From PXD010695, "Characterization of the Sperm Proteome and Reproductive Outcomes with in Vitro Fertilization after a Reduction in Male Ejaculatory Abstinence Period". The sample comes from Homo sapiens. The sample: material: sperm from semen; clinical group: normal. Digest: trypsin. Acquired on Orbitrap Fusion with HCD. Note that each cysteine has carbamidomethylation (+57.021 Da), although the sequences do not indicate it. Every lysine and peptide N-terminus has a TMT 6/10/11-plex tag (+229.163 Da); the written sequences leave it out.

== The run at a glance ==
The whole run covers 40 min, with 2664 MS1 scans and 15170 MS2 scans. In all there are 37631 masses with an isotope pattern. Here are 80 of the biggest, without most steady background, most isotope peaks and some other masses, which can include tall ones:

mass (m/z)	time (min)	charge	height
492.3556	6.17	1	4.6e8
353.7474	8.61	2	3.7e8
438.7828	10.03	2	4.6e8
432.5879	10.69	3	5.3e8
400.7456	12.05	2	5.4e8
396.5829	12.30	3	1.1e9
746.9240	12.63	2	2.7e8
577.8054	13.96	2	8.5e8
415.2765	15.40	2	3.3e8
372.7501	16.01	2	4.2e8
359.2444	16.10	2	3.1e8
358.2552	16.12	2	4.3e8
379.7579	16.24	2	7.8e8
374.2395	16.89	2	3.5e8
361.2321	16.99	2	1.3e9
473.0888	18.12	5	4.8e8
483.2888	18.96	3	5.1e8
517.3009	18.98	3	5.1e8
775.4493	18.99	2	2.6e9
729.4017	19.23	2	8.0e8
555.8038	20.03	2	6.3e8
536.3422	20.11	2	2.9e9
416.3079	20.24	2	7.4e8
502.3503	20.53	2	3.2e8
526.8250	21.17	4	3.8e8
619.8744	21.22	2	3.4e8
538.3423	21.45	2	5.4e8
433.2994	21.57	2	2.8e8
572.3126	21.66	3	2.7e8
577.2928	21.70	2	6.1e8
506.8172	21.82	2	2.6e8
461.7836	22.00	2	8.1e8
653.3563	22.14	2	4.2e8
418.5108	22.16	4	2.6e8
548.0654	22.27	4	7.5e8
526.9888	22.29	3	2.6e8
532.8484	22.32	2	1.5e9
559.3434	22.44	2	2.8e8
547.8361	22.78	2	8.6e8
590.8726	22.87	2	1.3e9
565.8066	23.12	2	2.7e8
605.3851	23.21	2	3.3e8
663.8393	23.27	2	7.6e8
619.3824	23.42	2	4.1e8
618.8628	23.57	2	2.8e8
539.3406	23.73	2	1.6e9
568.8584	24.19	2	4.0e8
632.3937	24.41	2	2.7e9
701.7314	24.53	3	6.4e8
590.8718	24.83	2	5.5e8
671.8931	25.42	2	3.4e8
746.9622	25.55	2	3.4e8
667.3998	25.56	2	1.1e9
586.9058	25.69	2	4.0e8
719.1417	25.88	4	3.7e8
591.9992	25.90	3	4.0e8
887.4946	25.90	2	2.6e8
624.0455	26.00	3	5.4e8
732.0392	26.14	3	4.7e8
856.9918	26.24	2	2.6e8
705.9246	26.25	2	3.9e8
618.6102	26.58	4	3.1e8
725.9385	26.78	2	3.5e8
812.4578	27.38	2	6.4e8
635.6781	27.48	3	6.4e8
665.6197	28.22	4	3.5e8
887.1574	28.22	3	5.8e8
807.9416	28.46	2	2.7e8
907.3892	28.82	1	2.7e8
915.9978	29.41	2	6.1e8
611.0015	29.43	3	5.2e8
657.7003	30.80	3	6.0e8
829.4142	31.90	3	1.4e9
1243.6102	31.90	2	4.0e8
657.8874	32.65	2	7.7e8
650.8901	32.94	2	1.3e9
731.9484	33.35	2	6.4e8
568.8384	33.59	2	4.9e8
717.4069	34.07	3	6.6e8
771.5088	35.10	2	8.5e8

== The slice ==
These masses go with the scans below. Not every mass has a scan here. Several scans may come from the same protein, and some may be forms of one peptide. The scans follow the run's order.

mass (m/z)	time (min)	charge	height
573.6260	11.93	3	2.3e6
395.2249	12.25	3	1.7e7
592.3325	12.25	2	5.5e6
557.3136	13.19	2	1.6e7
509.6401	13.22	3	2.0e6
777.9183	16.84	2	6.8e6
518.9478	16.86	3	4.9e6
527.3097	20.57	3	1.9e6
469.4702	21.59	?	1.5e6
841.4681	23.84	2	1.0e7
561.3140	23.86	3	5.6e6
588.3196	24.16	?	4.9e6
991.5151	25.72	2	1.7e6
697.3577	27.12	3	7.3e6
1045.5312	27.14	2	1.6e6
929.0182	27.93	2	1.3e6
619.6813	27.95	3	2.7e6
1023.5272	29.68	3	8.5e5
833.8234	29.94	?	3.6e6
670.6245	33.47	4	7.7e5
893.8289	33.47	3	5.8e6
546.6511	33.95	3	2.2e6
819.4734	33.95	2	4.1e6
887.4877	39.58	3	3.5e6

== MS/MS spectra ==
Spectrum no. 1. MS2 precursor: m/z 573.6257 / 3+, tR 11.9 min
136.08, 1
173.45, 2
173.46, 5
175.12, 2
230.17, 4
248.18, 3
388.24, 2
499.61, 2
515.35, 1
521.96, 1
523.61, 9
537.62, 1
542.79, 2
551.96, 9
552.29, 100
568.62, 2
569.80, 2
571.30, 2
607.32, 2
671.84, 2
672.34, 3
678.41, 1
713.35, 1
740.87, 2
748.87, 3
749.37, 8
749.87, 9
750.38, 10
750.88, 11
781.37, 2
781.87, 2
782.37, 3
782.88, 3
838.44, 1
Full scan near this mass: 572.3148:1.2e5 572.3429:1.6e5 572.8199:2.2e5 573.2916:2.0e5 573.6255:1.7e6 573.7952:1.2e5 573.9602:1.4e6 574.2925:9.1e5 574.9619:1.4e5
Marked peaks:
- y1+ +R, 175.12
- y6++, 542.79
- y7++ +E, 607.32
- y8++ +E, 671.84
- y2-NH3+, 515.35
- y3-NH3+, 678.41
- y4-NH3+, 838.44
- b3-CH4SO+, 571.30
- b4-CH4SO+, 672.34
- precursor-CH4SO+++, 552.29
- imm. Y, 136.08
- cleaved tag, 230.17
Leading candidate: M[Oxidation]EETQCYKR, probability 0.90
From: Coiled-coil domain-containing protein 81 (CCDC81, Q6ZN84)

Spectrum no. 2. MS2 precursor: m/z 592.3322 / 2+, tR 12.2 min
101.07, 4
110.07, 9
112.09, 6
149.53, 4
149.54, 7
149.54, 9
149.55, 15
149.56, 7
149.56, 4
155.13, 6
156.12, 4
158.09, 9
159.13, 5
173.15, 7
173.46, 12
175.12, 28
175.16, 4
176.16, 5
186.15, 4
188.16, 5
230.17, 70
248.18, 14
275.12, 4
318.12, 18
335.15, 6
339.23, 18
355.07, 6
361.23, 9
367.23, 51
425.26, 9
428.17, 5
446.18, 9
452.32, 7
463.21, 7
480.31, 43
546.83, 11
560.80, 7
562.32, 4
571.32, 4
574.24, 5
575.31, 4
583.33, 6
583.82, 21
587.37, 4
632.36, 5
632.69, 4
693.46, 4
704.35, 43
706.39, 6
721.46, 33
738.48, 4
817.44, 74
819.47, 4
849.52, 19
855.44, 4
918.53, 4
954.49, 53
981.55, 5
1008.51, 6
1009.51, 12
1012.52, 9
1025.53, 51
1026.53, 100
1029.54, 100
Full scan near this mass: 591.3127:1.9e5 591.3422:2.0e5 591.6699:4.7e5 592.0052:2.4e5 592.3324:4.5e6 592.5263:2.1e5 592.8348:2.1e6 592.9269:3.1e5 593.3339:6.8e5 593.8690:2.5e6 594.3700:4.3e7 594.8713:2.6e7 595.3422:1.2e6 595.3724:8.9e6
Marked peaks:
- y1+ +R, 175.12
- y2+ +C, 335.15
- y3+ +Q, 463.21
- y5+ +LQ, 704.35
- y6+ +L, 817.44
- b1+ +H, 367.23
- b2+ +L, 480.31
- b4+ +LQ, 721.46
- b4++, 361.23
- b5+ +Q, 849.52
- b5++, 425.26
- y1-NH3+, 158.09
- y2-NH3+, 318.12
- y3-NH3+, 446.18
- y4-NH3+, 574.24
- a1+, 339.23
- a2+, 452.32
- a4+, 693.46
- precursor-H2O++, 583.33
- precursor-NH3++, 583.82
- imm. Q, 101.07
- imm. H, 110.07
- imm. R-NH3, 112.09
- cleaved tag, 230.17
Leading candidate: HLLQQCR, probability 0.95
From: Serine/threonine-protein phosphatase 6 regulatory subunit 1 (PPP6R1, Q9UPN7)

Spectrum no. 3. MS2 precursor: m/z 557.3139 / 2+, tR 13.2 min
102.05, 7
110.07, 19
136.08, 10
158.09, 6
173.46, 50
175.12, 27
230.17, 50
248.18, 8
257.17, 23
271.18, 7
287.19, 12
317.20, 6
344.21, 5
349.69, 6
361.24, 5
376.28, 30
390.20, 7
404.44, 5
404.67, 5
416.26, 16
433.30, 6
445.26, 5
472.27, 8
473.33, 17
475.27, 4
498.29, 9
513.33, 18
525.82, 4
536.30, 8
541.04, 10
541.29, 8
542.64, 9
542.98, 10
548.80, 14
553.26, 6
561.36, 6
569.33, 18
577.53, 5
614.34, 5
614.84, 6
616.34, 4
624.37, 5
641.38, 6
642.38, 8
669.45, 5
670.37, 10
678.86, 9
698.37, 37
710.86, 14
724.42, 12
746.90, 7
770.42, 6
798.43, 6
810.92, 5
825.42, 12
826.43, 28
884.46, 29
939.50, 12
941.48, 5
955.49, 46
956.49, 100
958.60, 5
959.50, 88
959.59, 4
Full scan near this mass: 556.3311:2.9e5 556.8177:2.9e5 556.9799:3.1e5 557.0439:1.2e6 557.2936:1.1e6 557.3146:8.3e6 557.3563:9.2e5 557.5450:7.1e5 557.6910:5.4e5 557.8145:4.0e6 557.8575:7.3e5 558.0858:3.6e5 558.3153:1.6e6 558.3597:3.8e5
Marked peaks:
- y1+ +R, 175.12
- y3+ +QL, 416.26
- y5+ +AE, 616.34
- b1+ +G, 287.19
- b3+ +PN, 498.29
- b4+ +A, 569.33
- b5+ +E, 698.37
- b6+ +Q, 826.43
- b7+ +L, 939.50
- y1-NH3+, 158.09
- y2-NH3+, 271.18
- a5+, 670.37
- a6+, 798.43
- precursor-NH3++, 548.80
- imm. E, 102.05
- cleaved tag, 230.17
Leading candidate: GPNAEQLR, probability 0.98
From: Serine/threonine-protein phosphatase 6 regulatory subunit 1 (PPP6R1, Q9UPN7)

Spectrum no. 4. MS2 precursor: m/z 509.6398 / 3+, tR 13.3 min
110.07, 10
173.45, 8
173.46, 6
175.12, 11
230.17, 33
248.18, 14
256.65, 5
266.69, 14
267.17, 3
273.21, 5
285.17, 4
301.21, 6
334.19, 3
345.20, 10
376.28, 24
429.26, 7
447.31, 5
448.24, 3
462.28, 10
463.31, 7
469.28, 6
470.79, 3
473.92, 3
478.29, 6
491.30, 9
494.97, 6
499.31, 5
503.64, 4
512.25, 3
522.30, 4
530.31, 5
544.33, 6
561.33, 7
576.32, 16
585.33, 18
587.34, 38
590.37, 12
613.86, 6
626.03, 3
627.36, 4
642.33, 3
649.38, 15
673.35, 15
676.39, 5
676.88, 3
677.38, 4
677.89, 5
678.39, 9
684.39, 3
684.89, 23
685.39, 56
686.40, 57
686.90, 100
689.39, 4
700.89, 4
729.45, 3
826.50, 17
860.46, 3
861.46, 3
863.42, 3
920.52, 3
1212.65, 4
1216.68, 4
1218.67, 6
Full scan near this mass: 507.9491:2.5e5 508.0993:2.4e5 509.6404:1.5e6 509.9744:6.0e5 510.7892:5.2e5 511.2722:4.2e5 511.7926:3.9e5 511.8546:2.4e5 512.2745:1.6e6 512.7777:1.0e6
Marked peaks:
- y1+ +K, 376.28
- y2+ +D, 491.30
- y3+ +V, 590.37
- y6++ +PPR, 470.79
- y7++ +G, 499.31
- y9++ +QT, 613.86
- b1+ +A, 301.21
- b2+ +Q, 429.26
- b3+ +T, 530.31
- b4+ +G, 587.34
- b5+ +P, 684.39
- b7++ +PR, 469.28
- b9++ +VD, 576.32
- y4-NH3+, 729.45
- y5-NH3+, 826.50
- y6-NH3++, 462.28
- b7-NH3+, 920.52
- a1+, 273.21
- precursor-H2O+++, 503.64
- cleaved tag, 230.17
Leading candidate: AQTGPPRVDK, probability 0.99
From: 5-oxoprolinase (OPLAH, O14841)

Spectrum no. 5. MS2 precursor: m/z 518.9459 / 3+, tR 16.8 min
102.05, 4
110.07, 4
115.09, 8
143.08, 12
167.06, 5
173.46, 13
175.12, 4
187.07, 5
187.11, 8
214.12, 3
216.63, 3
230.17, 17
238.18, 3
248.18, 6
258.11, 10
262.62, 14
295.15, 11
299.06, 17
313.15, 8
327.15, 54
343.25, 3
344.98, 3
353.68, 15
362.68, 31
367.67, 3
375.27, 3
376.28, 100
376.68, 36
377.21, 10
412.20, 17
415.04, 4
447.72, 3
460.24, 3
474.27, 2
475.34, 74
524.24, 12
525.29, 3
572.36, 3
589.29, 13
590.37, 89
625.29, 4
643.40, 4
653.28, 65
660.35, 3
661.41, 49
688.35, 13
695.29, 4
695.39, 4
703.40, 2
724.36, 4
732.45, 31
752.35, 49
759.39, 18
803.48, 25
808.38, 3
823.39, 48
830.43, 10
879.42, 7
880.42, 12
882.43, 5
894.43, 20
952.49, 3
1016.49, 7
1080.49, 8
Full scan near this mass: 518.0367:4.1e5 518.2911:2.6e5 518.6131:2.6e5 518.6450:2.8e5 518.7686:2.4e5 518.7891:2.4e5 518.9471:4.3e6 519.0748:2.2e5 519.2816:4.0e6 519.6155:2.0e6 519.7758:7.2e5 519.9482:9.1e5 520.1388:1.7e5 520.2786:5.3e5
Marked peaks:
- y1+ +K, 376.28
- y2+ +V, 475.34
- y2++, 238.18
- y3+ +D, 590.37
- y4+ +A, 661.41
- y5+ +A, 732.45
- y6+ +A, 803.48
- b1+ +M[Oxidation], 377.21
- b2+ +M[Oxidation], 524.24
- b3+ +E, 653.28
- b4+ +V, 752.35
- b5+ +A, 823.39
- b6+ +A, 894.43
- b8+ +AD, 1080.49
- y3-H2O+, 572.36
- y4-H2O+, 643.40
- b2-CH4SO+, 460.24
- b3-CH4SO+, 589.29
- b4-CH4SO+, 688.35
- b5-CH4SO+, 759.39
- b6-CH4SO+, 830.43
- b8-CH4SO+, 1016.49
- a3+, 625.29
- a4+, 724.36
- AA-CO internal, 115.09
- AA internal, 143.08
- AD internal, 187.07
- AAA internal, 214.12
- AAD internal, 258.11
- imm. E, 102.05
- cleaved tag, 230.17
Leading candidate: M[Oxidation]M[Oxidation]EVAAADVK, probability 0.99
From: Cytosolic non-specific dipeptidase (CNDP2, Q96KP4)

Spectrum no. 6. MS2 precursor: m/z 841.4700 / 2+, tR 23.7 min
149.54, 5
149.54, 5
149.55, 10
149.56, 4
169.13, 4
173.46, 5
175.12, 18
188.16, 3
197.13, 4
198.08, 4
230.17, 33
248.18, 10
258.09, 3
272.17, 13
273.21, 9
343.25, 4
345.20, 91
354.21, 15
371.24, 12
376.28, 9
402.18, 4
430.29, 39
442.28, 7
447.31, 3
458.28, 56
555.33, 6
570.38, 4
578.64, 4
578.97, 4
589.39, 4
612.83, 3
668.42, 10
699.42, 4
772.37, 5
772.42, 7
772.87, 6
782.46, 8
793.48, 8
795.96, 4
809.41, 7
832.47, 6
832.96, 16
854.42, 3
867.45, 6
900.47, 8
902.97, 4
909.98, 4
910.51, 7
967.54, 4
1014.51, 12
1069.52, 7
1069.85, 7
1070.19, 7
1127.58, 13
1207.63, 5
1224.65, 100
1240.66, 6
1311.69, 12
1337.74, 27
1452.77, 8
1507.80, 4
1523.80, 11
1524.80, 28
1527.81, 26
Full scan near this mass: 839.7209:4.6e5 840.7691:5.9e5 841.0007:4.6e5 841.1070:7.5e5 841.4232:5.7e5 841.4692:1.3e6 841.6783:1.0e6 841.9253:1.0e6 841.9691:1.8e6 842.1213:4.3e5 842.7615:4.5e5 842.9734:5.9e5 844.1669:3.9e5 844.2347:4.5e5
Marked peaks:
- y1+ +R, 175.12
- y3+ +PV, 371.24
- y4+ +A, 442.28
- y7+ +GCL, 772.42
- y8+ +Q, 900.47
- y9+ +N, 1014.51
- y11+ +PL, 1224.65
- y11++, 612.83
- y12+ +I, 1337.74
- b1+ +D, 345.20
- b2+ +I, 458.28
- b3+ +P, 555.33
- b4+ +L, 668.42
- b5+ +N, 782.46
- b6+ +Q, 910.51
- b7+ +G, 967.54
- b9+ +CL, 1240.66
- b10+ +A, 1311.69
- y3-NH3+, 354.21
- y11-NH3+, 1207.63
- a2+, 430.29
- precursor-H2O++, 832.47
- precursor-NH3++, 832.96
- PV-CO internal, 169.13
- PV internal, 197.13
- GCLA internal, 402.18
- cleaved tag, 230.17
Leading candidate: DIPLNQGCLAPVR, probability 0.99
From: 5-oxoprolinase (OPLAH, O14841)

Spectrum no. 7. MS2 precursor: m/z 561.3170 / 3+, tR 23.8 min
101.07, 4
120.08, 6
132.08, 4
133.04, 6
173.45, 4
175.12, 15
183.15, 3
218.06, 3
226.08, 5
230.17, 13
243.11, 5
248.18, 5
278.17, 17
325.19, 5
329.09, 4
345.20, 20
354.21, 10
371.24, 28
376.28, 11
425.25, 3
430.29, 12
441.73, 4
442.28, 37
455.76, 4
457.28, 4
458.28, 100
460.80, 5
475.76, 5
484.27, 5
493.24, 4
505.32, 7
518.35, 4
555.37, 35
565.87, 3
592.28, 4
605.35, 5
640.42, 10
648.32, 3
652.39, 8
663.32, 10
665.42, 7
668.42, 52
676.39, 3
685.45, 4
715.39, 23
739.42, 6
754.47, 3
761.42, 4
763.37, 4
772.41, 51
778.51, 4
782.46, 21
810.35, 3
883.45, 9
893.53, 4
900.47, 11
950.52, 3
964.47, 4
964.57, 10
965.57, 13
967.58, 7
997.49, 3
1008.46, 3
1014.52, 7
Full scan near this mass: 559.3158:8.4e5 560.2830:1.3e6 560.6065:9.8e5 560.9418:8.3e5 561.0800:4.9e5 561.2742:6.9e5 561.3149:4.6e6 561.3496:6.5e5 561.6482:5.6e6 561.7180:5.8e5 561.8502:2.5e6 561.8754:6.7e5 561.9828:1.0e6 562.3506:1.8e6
The same neutral mass as scan 6, in a different charge state and at about the same time. Recurring here: scan 6's b4+, b5+, y1+, y3+, y4+, y7+, y8+ and y9+.
Marked peaks:
- y1+ +R, 175.12
- y3+ +PV, 371.24
- y4+ +A, 442.28
- y5+ +L, 555.37
- y6+ +C, 715.39
- y7+ +G, 772.41
- y8+ +Q, 900.47
- y9+ +N, 1014.52
- b1+ +D, 345.20
- b2+ +I, 458.28
- b4+ +PL, 668.42
- b5+ +N, 782.46
- y3-NH3+, 354.21
- y4-NH3+, 425.25
- y8-NH3+, 883.45
- y9-NH3+, 997.49
- b7-NH3+, 950.52
- a2+, 430.29
- a4+, 640.42
- a5+, 754.47
- GC internal, 218.06
- NQ internal, 243.11
- PLN internal, 325.19
- imm. Q, 101.07
- imm. C(cam), 133.04
- cleaved tag, 230.17
Leading candidate: DIPLNQGCLAPVR, probability 0.99
From: 5-oxoprolinase (OPLAH, O14841)

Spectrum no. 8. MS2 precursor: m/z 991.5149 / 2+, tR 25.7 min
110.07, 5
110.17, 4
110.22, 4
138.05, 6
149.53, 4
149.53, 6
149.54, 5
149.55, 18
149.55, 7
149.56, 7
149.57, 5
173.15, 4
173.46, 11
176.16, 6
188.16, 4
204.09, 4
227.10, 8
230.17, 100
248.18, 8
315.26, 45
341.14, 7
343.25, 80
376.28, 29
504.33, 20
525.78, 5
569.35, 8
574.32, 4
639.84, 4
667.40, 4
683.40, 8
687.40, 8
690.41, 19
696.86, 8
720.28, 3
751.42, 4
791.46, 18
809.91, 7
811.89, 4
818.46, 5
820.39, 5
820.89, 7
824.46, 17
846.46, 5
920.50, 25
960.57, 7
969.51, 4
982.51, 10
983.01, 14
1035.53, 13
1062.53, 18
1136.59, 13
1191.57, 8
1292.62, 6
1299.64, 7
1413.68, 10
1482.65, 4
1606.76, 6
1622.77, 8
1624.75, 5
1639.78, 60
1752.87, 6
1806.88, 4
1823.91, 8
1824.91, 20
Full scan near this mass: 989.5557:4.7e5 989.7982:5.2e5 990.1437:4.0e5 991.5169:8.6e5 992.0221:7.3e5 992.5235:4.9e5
Marked peaks:
- y1+ +K, 376.28
- y2+ +Q, 504.33
- y3+ +W, 690.41
- y4+ +T, 791.46
- y5+ +E, 920.50
- y6+ +D, 1035.53
- y7+ +T, 1136.59
- y8+ +Y, 1299.64
- y9+ +N, 1413.68
- y11+ +PE, 1639.78
- y11++, 820.39
- b1+ +L, 343.25
- b3+ +PE, 569.35
- b4+ +N, 683.40
- b5+ +Y, 846.46
- b7+ +TD, 1062.53
- b8+ +E, 1191.57
- b9+ +T, 1292.62
- b11+ +WQ, 1606.76
- y11-NH3+, 1622.77
- y11-NH3++, 811.89
- a1+, 315.26
- a5+, 818.46
- precursor-H2O++, 982.51
- precursor-NH3++, 983.01
- PE internal, 227.10
- PEN internal, 341.14
- PENYTD internal, 720.28
- cleaved tag, 230.17
- y11++ iso1, 820.89
Leading candidate: LPENYTDETWQK, probability 0.99
From: Cullin-4B (CUL4B, Q13620)

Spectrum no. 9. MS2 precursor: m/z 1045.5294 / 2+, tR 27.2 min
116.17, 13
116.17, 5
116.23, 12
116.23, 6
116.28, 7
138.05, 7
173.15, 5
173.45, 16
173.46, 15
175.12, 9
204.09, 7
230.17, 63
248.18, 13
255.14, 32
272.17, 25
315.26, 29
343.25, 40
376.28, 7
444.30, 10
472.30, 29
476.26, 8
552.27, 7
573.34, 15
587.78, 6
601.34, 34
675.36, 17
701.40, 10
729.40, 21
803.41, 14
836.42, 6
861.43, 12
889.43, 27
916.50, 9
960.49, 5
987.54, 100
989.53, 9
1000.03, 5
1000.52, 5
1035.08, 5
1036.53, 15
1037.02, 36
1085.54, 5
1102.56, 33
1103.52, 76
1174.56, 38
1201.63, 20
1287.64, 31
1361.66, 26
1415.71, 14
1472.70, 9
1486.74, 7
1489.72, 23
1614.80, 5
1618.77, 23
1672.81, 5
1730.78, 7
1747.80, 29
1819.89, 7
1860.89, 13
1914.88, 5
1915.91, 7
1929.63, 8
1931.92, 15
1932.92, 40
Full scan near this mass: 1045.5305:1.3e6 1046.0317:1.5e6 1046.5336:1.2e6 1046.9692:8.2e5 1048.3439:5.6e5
Marked peaks:
- y1+ +R, 175.12
- y2+ +P, 272.17
- y4+ +GF, 476.26
- y6+ +AQ, 675.36
- y7+ +Q, 803.41
- y8+ +L, 916.50
- y9+ +A, 987.54
- y10+ +D, 1102.56
- y11+ +V, 1201.63
- y12+ +C, 1361.66
- y13+ +Q, 1489.72
- y14+ +E, 1618.77
- y15+ +E, 1747.80
- b1+ +L, 343.25
- b2+ +E, 472.30
- b3+ +E, 601.34
- b4+ +Q, 729.40
- b5+ +C, 889.43
- b7+ +VD, 1103.52
- b8+ +A, 1174.56
- b9+ +L, 1287.64
- b10+ +Q, 1415.71
- b11+ +A, 1486.74
- b12+ +Q, 1614.80
- y2-NH3+, 255.14
- y10-NH3+, 1085.54
- y13-NH3+, 1472.70
- y15-NH3+, 1730.78
- a1+, 315.26
- a2+, 444.30
- a3+, 573.34
- a4+, 701.40
- a5+, 861.43
- precursor-H2O++, 1036.53
- precursor-NH3++, 1037.02
- cleaved tag, 230.17
Leading candidate: LEEQCVDALQAQGFPR, probability 0.99
From: 5-oxoprolinase (OPLAH, O14841)

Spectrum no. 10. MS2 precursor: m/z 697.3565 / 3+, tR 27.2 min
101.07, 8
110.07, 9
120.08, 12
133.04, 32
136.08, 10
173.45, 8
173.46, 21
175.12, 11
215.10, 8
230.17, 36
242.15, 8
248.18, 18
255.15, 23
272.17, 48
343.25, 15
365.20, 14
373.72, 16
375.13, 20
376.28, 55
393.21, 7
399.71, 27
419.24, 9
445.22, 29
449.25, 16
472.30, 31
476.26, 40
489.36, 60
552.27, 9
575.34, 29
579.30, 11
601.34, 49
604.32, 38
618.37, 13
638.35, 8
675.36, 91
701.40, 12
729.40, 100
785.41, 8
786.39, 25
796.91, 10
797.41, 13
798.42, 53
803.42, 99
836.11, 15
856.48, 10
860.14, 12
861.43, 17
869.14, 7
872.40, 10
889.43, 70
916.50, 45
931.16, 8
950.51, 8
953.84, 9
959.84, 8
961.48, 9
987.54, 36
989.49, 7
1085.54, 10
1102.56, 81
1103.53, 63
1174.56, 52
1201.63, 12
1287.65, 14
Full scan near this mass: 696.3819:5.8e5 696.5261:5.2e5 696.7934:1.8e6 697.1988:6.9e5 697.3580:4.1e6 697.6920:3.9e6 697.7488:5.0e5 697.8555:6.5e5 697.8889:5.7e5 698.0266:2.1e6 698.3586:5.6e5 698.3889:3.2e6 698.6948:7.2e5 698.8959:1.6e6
Same neutral mass as scan 9, at another charge and at about the same time. Shared peaks include scan 9's y2+, y4+, y6+, y7+, y8+, y9+, y10+ and y11+.
Marked peaks:
- y1+ +R, 175.12
- y2+ +P, 272.17
- y3+ +F, 419.24
- y4+ +G, 476.26
- y5+ +Q, 604.32
- y6+ +A, 675.36
- y7+ +Q, 803.42
- y8+ +L, 916.50
- y9+ +A, 987.54
- y10+ +D, 1102.56
- y11+ +V, 1201.63
- b1+ +L, 343.25
- b2+ +E, 472.30
- b3+ +E, 601.34
- b4+ +Q, 729.40
- b5+ +C, 889.43
- b7+ +VD, 1103.53
- b8+ +A, 1174.56
- b9+ +L, 1287.65
- y2-NH3+, 255.15
- y7-NH3+, 786.39
- y10-NH3+, 1085.54
- b5-NH3+, 872.40
- a4+, 701.40
- a5+, 861.43
- VD internal, 215.10
- LQ internal, 242.15
- CVD internal, 375.13
- imm. Q, 101.07
- imm. F, 120.08
- imm. C(cam), 133.04
- cleaved tag, 230.17
Leading candidate: LEEQCVDALQAQGFPR, probability 0.99
From: 5-oxoprolinase (OPLAH, O14841)

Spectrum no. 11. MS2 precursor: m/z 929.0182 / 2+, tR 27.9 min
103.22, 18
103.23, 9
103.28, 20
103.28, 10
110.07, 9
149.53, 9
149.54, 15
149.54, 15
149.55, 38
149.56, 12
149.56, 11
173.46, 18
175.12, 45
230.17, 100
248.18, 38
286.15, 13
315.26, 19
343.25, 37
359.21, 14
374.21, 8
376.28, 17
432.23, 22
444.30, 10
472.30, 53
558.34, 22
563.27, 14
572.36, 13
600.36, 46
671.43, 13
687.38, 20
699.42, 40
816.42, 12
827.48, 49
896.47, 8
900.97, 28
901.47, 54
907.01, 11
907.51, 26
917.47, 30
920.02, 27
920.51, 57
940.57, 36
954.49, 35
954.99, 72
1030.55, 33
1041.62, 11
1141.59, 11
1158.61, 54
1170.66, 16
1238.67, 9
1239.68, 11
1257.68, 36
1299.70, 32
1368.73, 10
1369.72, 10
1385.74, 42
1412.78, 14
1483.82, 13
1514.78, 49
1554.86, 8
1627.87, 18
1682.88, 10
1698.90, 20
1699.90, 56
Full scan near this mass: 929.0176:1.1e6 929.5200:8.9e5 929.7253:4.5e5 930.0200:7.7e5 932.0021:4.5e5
Marked peaks:
- y1+ +R, 175.12
- y3+ +AQ, 374.21
- y5+ +LA, 558.34
- y6+ +E, 687.38
- y7+ +E, 816.42
- y8+ +T, 917.47
- y9+ +L, 1030.55
- y10+ +Q, 1158.61
- y11+ +V, 1257.68
- y12+ +Q, 1385.74
- y13+ +E, 1514.78
- b1+ +L, 343.25
- b2+ +E, 472.30
- b3+ +Q, 600.36
- b4+ +V, 699.42
- b5+ +Q, 827.48
- b6+ +L, 940.57
- b7+ +T, 1041.62
- b8+ +E, 1170.66
- b9+ +E, 1299.70
- b10+ +L, 1412.78
- b11+ +A, 1483.82
- b12+ +A, 1554.86
- y2-NH3+, 286.15
- y10-NH3+, 1141.59
- y11-H2O+, 1239.68
- a1+, 315.26
- a2+, 444.30
- a3+, 572.36
- a4+, 671.43
- precursor-H2O++, 920.02
- precursor-NH3++, 920.51
- cleaved tag, 230.17
Leading candidate: LEQVQLTEELAAQR, probability 0.99
From: Coiled-coil domain-containing protein 81 (CCDC81, Q6ZN84)

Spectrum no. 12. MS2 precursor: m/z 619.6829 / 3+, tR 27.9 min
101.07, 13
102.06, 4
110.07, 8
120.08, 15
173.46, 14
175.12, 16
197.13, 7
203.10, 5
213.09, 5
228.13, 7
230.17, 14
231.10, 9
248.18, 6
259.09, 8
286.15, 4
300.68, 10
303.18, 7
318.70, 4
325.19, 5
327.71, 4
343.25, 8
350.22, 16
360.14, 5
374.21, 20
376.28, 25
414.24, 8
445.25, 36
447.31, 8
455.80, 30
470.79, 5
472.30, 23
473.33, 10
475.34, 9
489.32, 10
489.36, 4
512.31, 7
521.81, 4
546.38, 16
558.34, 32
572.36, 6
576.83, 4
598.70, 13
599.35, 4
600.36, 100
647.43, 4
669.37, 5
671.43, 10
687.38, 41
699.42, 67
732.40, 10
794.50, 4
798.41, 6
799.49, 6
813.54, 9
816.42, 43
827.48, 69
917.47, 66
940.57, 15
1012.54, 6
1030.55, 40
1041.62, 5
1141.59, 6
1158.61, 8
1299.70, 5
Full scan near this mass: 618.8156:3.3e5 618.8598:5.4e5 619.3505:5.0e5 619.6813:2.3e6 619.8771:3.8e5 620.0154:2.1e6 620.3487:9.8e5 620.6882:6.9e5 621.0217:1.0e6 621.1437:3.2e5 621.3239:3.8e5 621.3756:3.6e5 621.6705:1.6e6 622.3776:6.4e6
Same neutral mass as scan 11, at another charge and at about the same time. Recurring here: that scan's y1+, y3+, y5+, y6+, y7+, y8+, y9+ and y10+.
Marked peaks:
- y1+ +R, 175.12
- y2+ +Q, 303.18
- y3+ +A, 374.21
- y4+ +A, 445.25
- y5+ +L, 558.34
- y6+ +E, 687.38
- y7+ +E, 816.42
- y8+ +T, 917.47
- y9+ +L, 1030.55
- y10+ +Q, 1158.61
- b1+ +L, 343.25
- b2+ +E, 472.30
- b3+ +Q, 600.36
- b4+ +V, 699.42
- b5+ +Q, 827.48
- b6+ +L, 940.57
- b7+ +T, 1041.62
- b9+ +EE, 1299.70
- y2-NH3+, 286.15
- y6-H2O+, 669.37
- y7-H2O+, 798.41
- y9-H2O+, 1012.54
- y10-NH3+, 1141.59
- a3+, 572.36
- a4+, 671.43
- a5+, 799.49
- TE-CO internal, 203.10
- TE-H2O internal, 213.09
- QV internal, 228.13
- TE internal, 231.10
- EE internal, 259.09
- TEE internal, 360.14
- imm. Q, 101.07
- imm. E, 102.06
- cleaved tag, 230.17
Leading candidate: LEQVQLTEELAAQR, probability 0.99
From: Coiled-coil domain-containing protein 81 (CCDC81, Q6ZN84)

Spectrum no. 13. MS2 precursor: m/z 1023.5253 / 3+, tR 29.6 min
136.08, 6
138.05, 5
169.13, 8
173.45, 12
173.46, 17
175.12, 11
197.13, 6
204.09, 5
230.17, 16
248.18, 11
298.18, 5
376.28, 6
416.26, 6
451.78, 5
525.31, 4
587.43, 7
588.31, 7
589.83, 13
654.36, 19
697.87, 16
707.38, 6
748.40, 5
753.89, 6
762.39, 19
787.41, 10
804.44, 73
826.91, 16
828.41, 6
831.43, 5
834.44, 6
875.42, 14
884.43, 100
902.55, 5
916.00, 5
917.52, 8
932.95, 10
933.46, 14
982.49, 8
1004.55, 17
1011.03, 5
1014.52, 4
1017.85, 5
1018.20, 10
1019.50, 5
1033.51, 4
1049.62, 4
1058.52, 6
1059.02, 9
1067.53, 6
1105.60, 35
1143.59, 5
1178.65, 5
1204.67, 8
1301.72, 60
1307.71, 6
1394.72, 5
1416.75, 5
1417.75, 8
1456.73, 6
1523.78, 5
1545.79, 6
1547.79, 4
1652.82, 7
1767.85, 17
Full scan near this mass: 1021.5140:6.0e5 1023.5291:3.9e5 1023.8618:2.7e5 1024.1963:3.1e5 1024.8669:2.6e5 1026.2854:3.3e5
Marked peaks:
- y1+ +R, 175.12
- y3+ +LQ, 416.26
- y5+ +YQ, 707.38
- y6+ +P, 804.44
- y7+ +I, 917.52
- y8+ +S, 1004.55
- y9+ +T, 1105.60
- y10+ +V, 1204.67
- y11+ +P, 1301.72
- y12+ +D, 1416.75
- y13+ +E, 1545.79
- b1+ +K, 587.43
- b3+ +WE, 902.55
- b3++, 451.78
- b4+ +F, 1049.62
- b4++, 525.31
- b5+ +E, 1178.65
- b5++, 589.83
- b6+ +E, 1307.71
- b6++, 654.36
- b7+ +S, 1394.72
- b7++, 697.87
- b8+ +E, 1523.78
- b8++, 762.39
- b9+ +E, 1652.82
- b9++, 826.91
- b10+ +D, 1767.85
- b10++, 884.43
- b11++ +P, 932.95
- b12++ +V, 982.49
- y6-NH3+, 787.41
- b8-NH3++, 753.89
- b10-H2O++, 875.42
- b14-H2O++, 1067.53
- precursor-NH3+++, 1017.85
- PV-CO internal, 169.13
- PV internal, 197.13
- PVT internal, 298.18
- imm. Y, 136.08
- cleaved tag, 230.17
- b11++ iso1, 933.46
- precursor-NH3+++ iso1, 1018.20
- y12+ iso1, 1417.75
Leading candidate: KWEFEESEEDPVTSIPYQLQR, probability 0.99
From: Ubiquitin carboxyl-terminal hydrolase 47 (USP47, Q96K76)

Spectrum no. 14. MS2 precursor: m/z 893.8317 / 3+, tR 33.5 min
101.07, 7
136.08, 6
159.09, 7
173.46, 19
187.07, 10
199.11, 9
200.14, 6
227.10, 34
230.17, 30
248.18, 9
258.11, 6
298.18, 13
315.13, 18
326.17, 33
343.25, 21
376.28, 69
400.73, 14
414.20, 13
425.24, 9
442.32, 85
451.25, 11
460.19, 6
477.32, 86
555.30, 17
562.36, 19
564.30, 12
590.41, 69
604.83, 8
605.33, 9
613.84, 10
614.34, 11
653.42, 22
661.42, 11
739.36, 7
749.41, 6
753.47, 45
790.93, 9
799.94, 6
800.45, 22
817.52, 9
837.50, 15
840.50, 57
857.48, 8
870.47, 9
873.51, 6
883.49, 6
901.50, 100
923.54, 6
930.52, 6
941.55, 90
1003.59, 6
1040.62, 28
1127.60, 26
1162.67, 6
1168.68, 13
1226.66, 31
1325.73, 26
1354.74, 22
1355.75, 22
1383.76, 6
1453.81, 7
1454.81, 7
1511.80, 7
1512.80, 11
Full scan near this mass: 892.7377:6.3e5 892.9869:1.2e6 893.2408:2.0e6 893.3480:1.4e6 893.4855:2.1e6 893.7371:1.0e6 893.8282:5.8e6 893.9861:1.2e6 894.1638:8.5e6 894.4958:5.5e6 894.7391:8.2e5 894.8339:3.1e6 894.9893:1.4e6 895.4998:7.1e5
Marked peaks:
- y1+ +K, 376.28
- y2+ +T, 477.32
- y3+ +L, 590.41
- y4+ +Y, 753.47
- y5+ +S, 840.50
- y6+ +T, 941.55
- y7+ +V, 1040.62
- y8+ +Q, 1168.68
- y10+ +GE, 1354.74
- y11+ +V, 1453.81
- b1+ +L, 343.25
- b2+ +V, 442.32
- b4+ +PN, 653.42
- b5+ +M[Oxidation], 800.45
- b6+ +T, 901.50
- b8+ +PE, 1127.60
- b9+ +V, 1226.66
- b10+ +V, 1325.73
- b12+ +GE, 1511.80
- y6-H2O+, 923.54
- b6-CH4SO+, 837.50
- b6-H2O+, 883.49
- b9-CH4SO+, 1162.67
- a6+, 873.51
- GE internal, 187.07
- TP internal, 199.11
- PE internal, 227.10
- EQ internal, 258.11
- GEQ internal, 315.13
- PEV internal, 326.17
- VGEQ internal, 414.20
- PEVV internal, 425.24
- PNM[Oxidation]T internal, 460.19
- imm. Q, 101.07
- imm. Y, 136.08
- cleaved tag, 230.17
- y10+ iso1, 1355.75
- y11+ iso1, 1454.81
- b12+ iso1, 1512.80
Leading candidate: LVPNM[Oxidation]TPEVVGEQVTSYLTK, probability 0.99
From: Cytosolic non-specific dipeptidase (CNDP2, Q96KP4)

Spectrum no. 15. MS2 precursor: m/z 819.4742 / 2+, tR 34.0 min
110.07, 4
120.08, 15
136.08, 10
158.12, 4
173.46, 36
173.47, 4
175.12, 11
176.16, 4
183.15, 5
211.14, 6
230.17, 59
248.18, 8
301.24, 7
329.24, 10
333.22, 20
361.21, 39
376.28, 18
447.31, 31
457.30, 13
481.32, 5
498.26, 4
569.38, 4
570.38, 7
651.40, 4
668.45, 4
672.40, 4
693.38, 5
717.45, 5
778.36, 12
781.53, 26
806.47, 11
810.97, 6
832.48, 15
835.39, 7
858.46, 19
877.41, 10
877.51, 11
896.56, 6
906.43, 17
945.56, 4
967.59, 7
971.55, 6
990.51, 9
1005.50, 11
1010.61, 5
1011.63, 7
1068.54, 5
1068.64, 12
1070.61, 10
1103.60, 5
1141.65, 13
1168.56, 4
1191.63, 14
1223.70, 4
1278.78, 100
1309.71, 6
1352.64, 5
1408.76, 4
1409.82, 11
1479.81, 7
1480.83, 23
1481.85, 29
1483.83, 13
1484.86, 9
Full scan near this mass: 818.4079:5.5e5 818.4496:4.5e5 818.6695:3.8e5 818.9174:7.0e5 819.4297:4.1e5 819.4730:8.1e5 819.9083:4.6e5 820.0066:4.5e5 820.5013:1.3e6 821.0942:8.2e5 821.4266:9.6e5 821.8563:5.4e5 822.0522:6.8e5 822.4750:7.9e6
Marked peaks:
- y1+ +K, 376.28
- y2+ +A, 447.31
- y4+ +MD, 693.38
- y5+ +L, 806.47
- y9+, 1309.71
- b1+ +V, 329.24
- b2+ +Q, 457.30
- b3+ +I, 570.38
- b4+ +F, 717.45
- b5+ +D, 832.48
- b6+ +L, 945.56
- b8+ +MD, 1191.63
- a1+, 301.24
- imm. F, 120.08
- cleaved tag, 230.17
Leading candidate: VQIFDLMDAK, probability 0.99
From: Serine/threonine-protein kinase Nek7 (NEK7, Q8TDX7)
Looks chimeric with: MPITADLVAPILR (2+), giving y1+ 175.12, y5+ 569.38, y6+ 668.45, b4+ 672.40, y7+ 781.53, b6+ 858.46, y8+ 896.56, y9+ 967.59, b7+ 971.55, y10+ 1068.64, b8+ 1070.61, b9+ 1141.65, y12+ 1278.78

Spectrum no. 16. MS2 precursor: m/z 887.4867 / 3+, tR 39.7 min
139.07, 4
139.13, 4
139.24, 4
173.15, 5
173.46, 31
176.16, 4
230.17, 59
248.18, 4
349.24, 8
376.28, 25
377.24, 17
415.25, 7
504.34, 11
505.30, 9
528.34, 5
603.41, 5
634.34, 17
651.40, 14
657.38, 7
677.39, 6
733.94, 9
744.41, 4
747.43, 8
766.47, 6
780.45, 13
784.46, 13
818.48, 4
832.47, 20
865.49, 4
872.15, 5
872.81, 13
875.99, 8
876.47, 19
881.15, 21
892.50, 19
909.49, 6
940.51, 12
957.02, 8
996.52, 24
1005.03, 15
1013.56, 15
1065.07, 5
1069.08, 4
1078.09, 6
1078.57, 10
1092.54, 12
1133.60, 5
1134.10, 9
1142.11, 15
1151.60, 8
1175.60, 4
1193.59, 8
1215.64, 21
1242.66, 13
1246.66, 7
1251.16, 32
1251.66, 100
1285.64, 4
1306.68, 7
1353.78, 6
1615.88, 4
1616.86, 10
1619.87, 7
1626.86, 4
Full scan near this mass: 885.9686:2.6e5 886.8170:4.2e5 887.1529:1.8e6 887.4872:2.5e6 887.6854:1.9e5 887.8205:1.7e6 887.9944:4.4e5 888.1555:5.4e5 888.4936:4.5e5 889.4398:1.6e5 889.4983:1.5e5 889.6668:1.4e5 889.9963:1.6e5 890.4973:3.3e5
Marked peaks: no ion series assigned
Leading candidate: no peptide assigned
Part of the spectrum fits: FQELESETLKSEEFQK (3+), giving y1+ 376.28, y2+ 504.34, b2+ 505.30, b3+ 634.34, y3+ 651.40, b4+ 747.43, y4+ 780.45, b5+ 876.47, y6+ 996.52, b7+ 1092.54, b8+ 1193.59, b9+ 1306.68, y7+ 1353.78

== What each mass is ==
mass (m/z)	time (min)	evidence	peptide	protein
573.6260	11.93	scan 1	M[Oxidation]EETQCYKR	CCDC81
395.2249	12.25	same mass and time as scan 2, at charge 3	HLLQQCR	PPP6R1
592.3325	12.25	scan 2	HLLQQCR	PPP6R1
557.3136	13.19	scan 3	GPNAEQLR	PPP6R1
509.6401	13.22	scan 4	AQTGPPRVDK	OPLAH
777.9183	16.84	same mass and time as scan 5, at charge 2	M[Oxidation]M[Oxidation]EVAAADVK	CNDP2
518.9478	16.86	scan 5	M[Oxidation]M[Oxidation]EVAAADVK	CNDP2
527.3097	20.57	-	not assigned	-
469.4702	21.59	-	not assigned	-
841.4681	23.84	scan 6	DIPLNQGCLAPVR	OPLAH
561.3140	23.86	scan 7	DIPLNQGCLAPVR	OPLAH
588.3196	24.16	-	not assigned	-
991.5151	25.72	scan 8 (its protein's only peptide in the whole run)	LPENYTDETWQK	CUL4B (rests on one peptide)
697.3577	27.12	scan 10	LEEQCVDALQAQGFPR	OPLAH
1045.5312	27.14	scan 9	LEEQCVDALQAQGFPR	OPLAH
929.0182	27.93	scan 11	LEQVQLTEELAAQR	CCDC81
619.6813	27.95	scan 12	LEQVQLTEELAAQR	CCDC81
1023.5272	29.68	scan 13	KWEFEESEEDPVTSIPYQLQR	USP47
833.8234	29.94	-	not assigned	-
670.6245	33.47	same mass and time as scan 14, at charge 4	LVPNM[Oxidation]TPEVVGEQVTSYLTK	CNDP2
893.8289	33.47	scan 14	LVPNM[Oxidation]TPEVVGEQVTSYLTK	CNDP2
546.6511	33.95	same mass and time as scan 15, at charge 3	VQIFDLMDAK	NEK7
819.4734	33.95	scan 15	VQIFDLMDAK	NEK7
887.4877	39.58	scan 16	not assigned	-

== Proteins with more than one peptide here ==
- Scans 1, 11 and 12: 2 peptides of Coiled-coil domain-containing protein 81 (CCDC81, Q6ZN84). These scans cover residues 456-469 and 477-485 of its 652 residues.
- Scans 2 and 3: 2 peptides of Serine/threonine-protein phosphatase 6 regulatory subunit 1 (PPP6R1, Q9UPN7). These scans cover residues 432-438 and 481-488 of its 881 residues.
- Scans 4, 6, 7, 9 and 10: 3 peptides of 5-oxoprolinase (OPLAH, O14841). These scans cover residues 554-569, 652-661 and 1046-1058 of its 1288 residues.
- Scans 5 and 14: 2 peptides of Cytosolic non-specific dipeptidase (CNDP2, Q96KP4). These scans cover residues 44-53 and 344-363 of its 475 residues.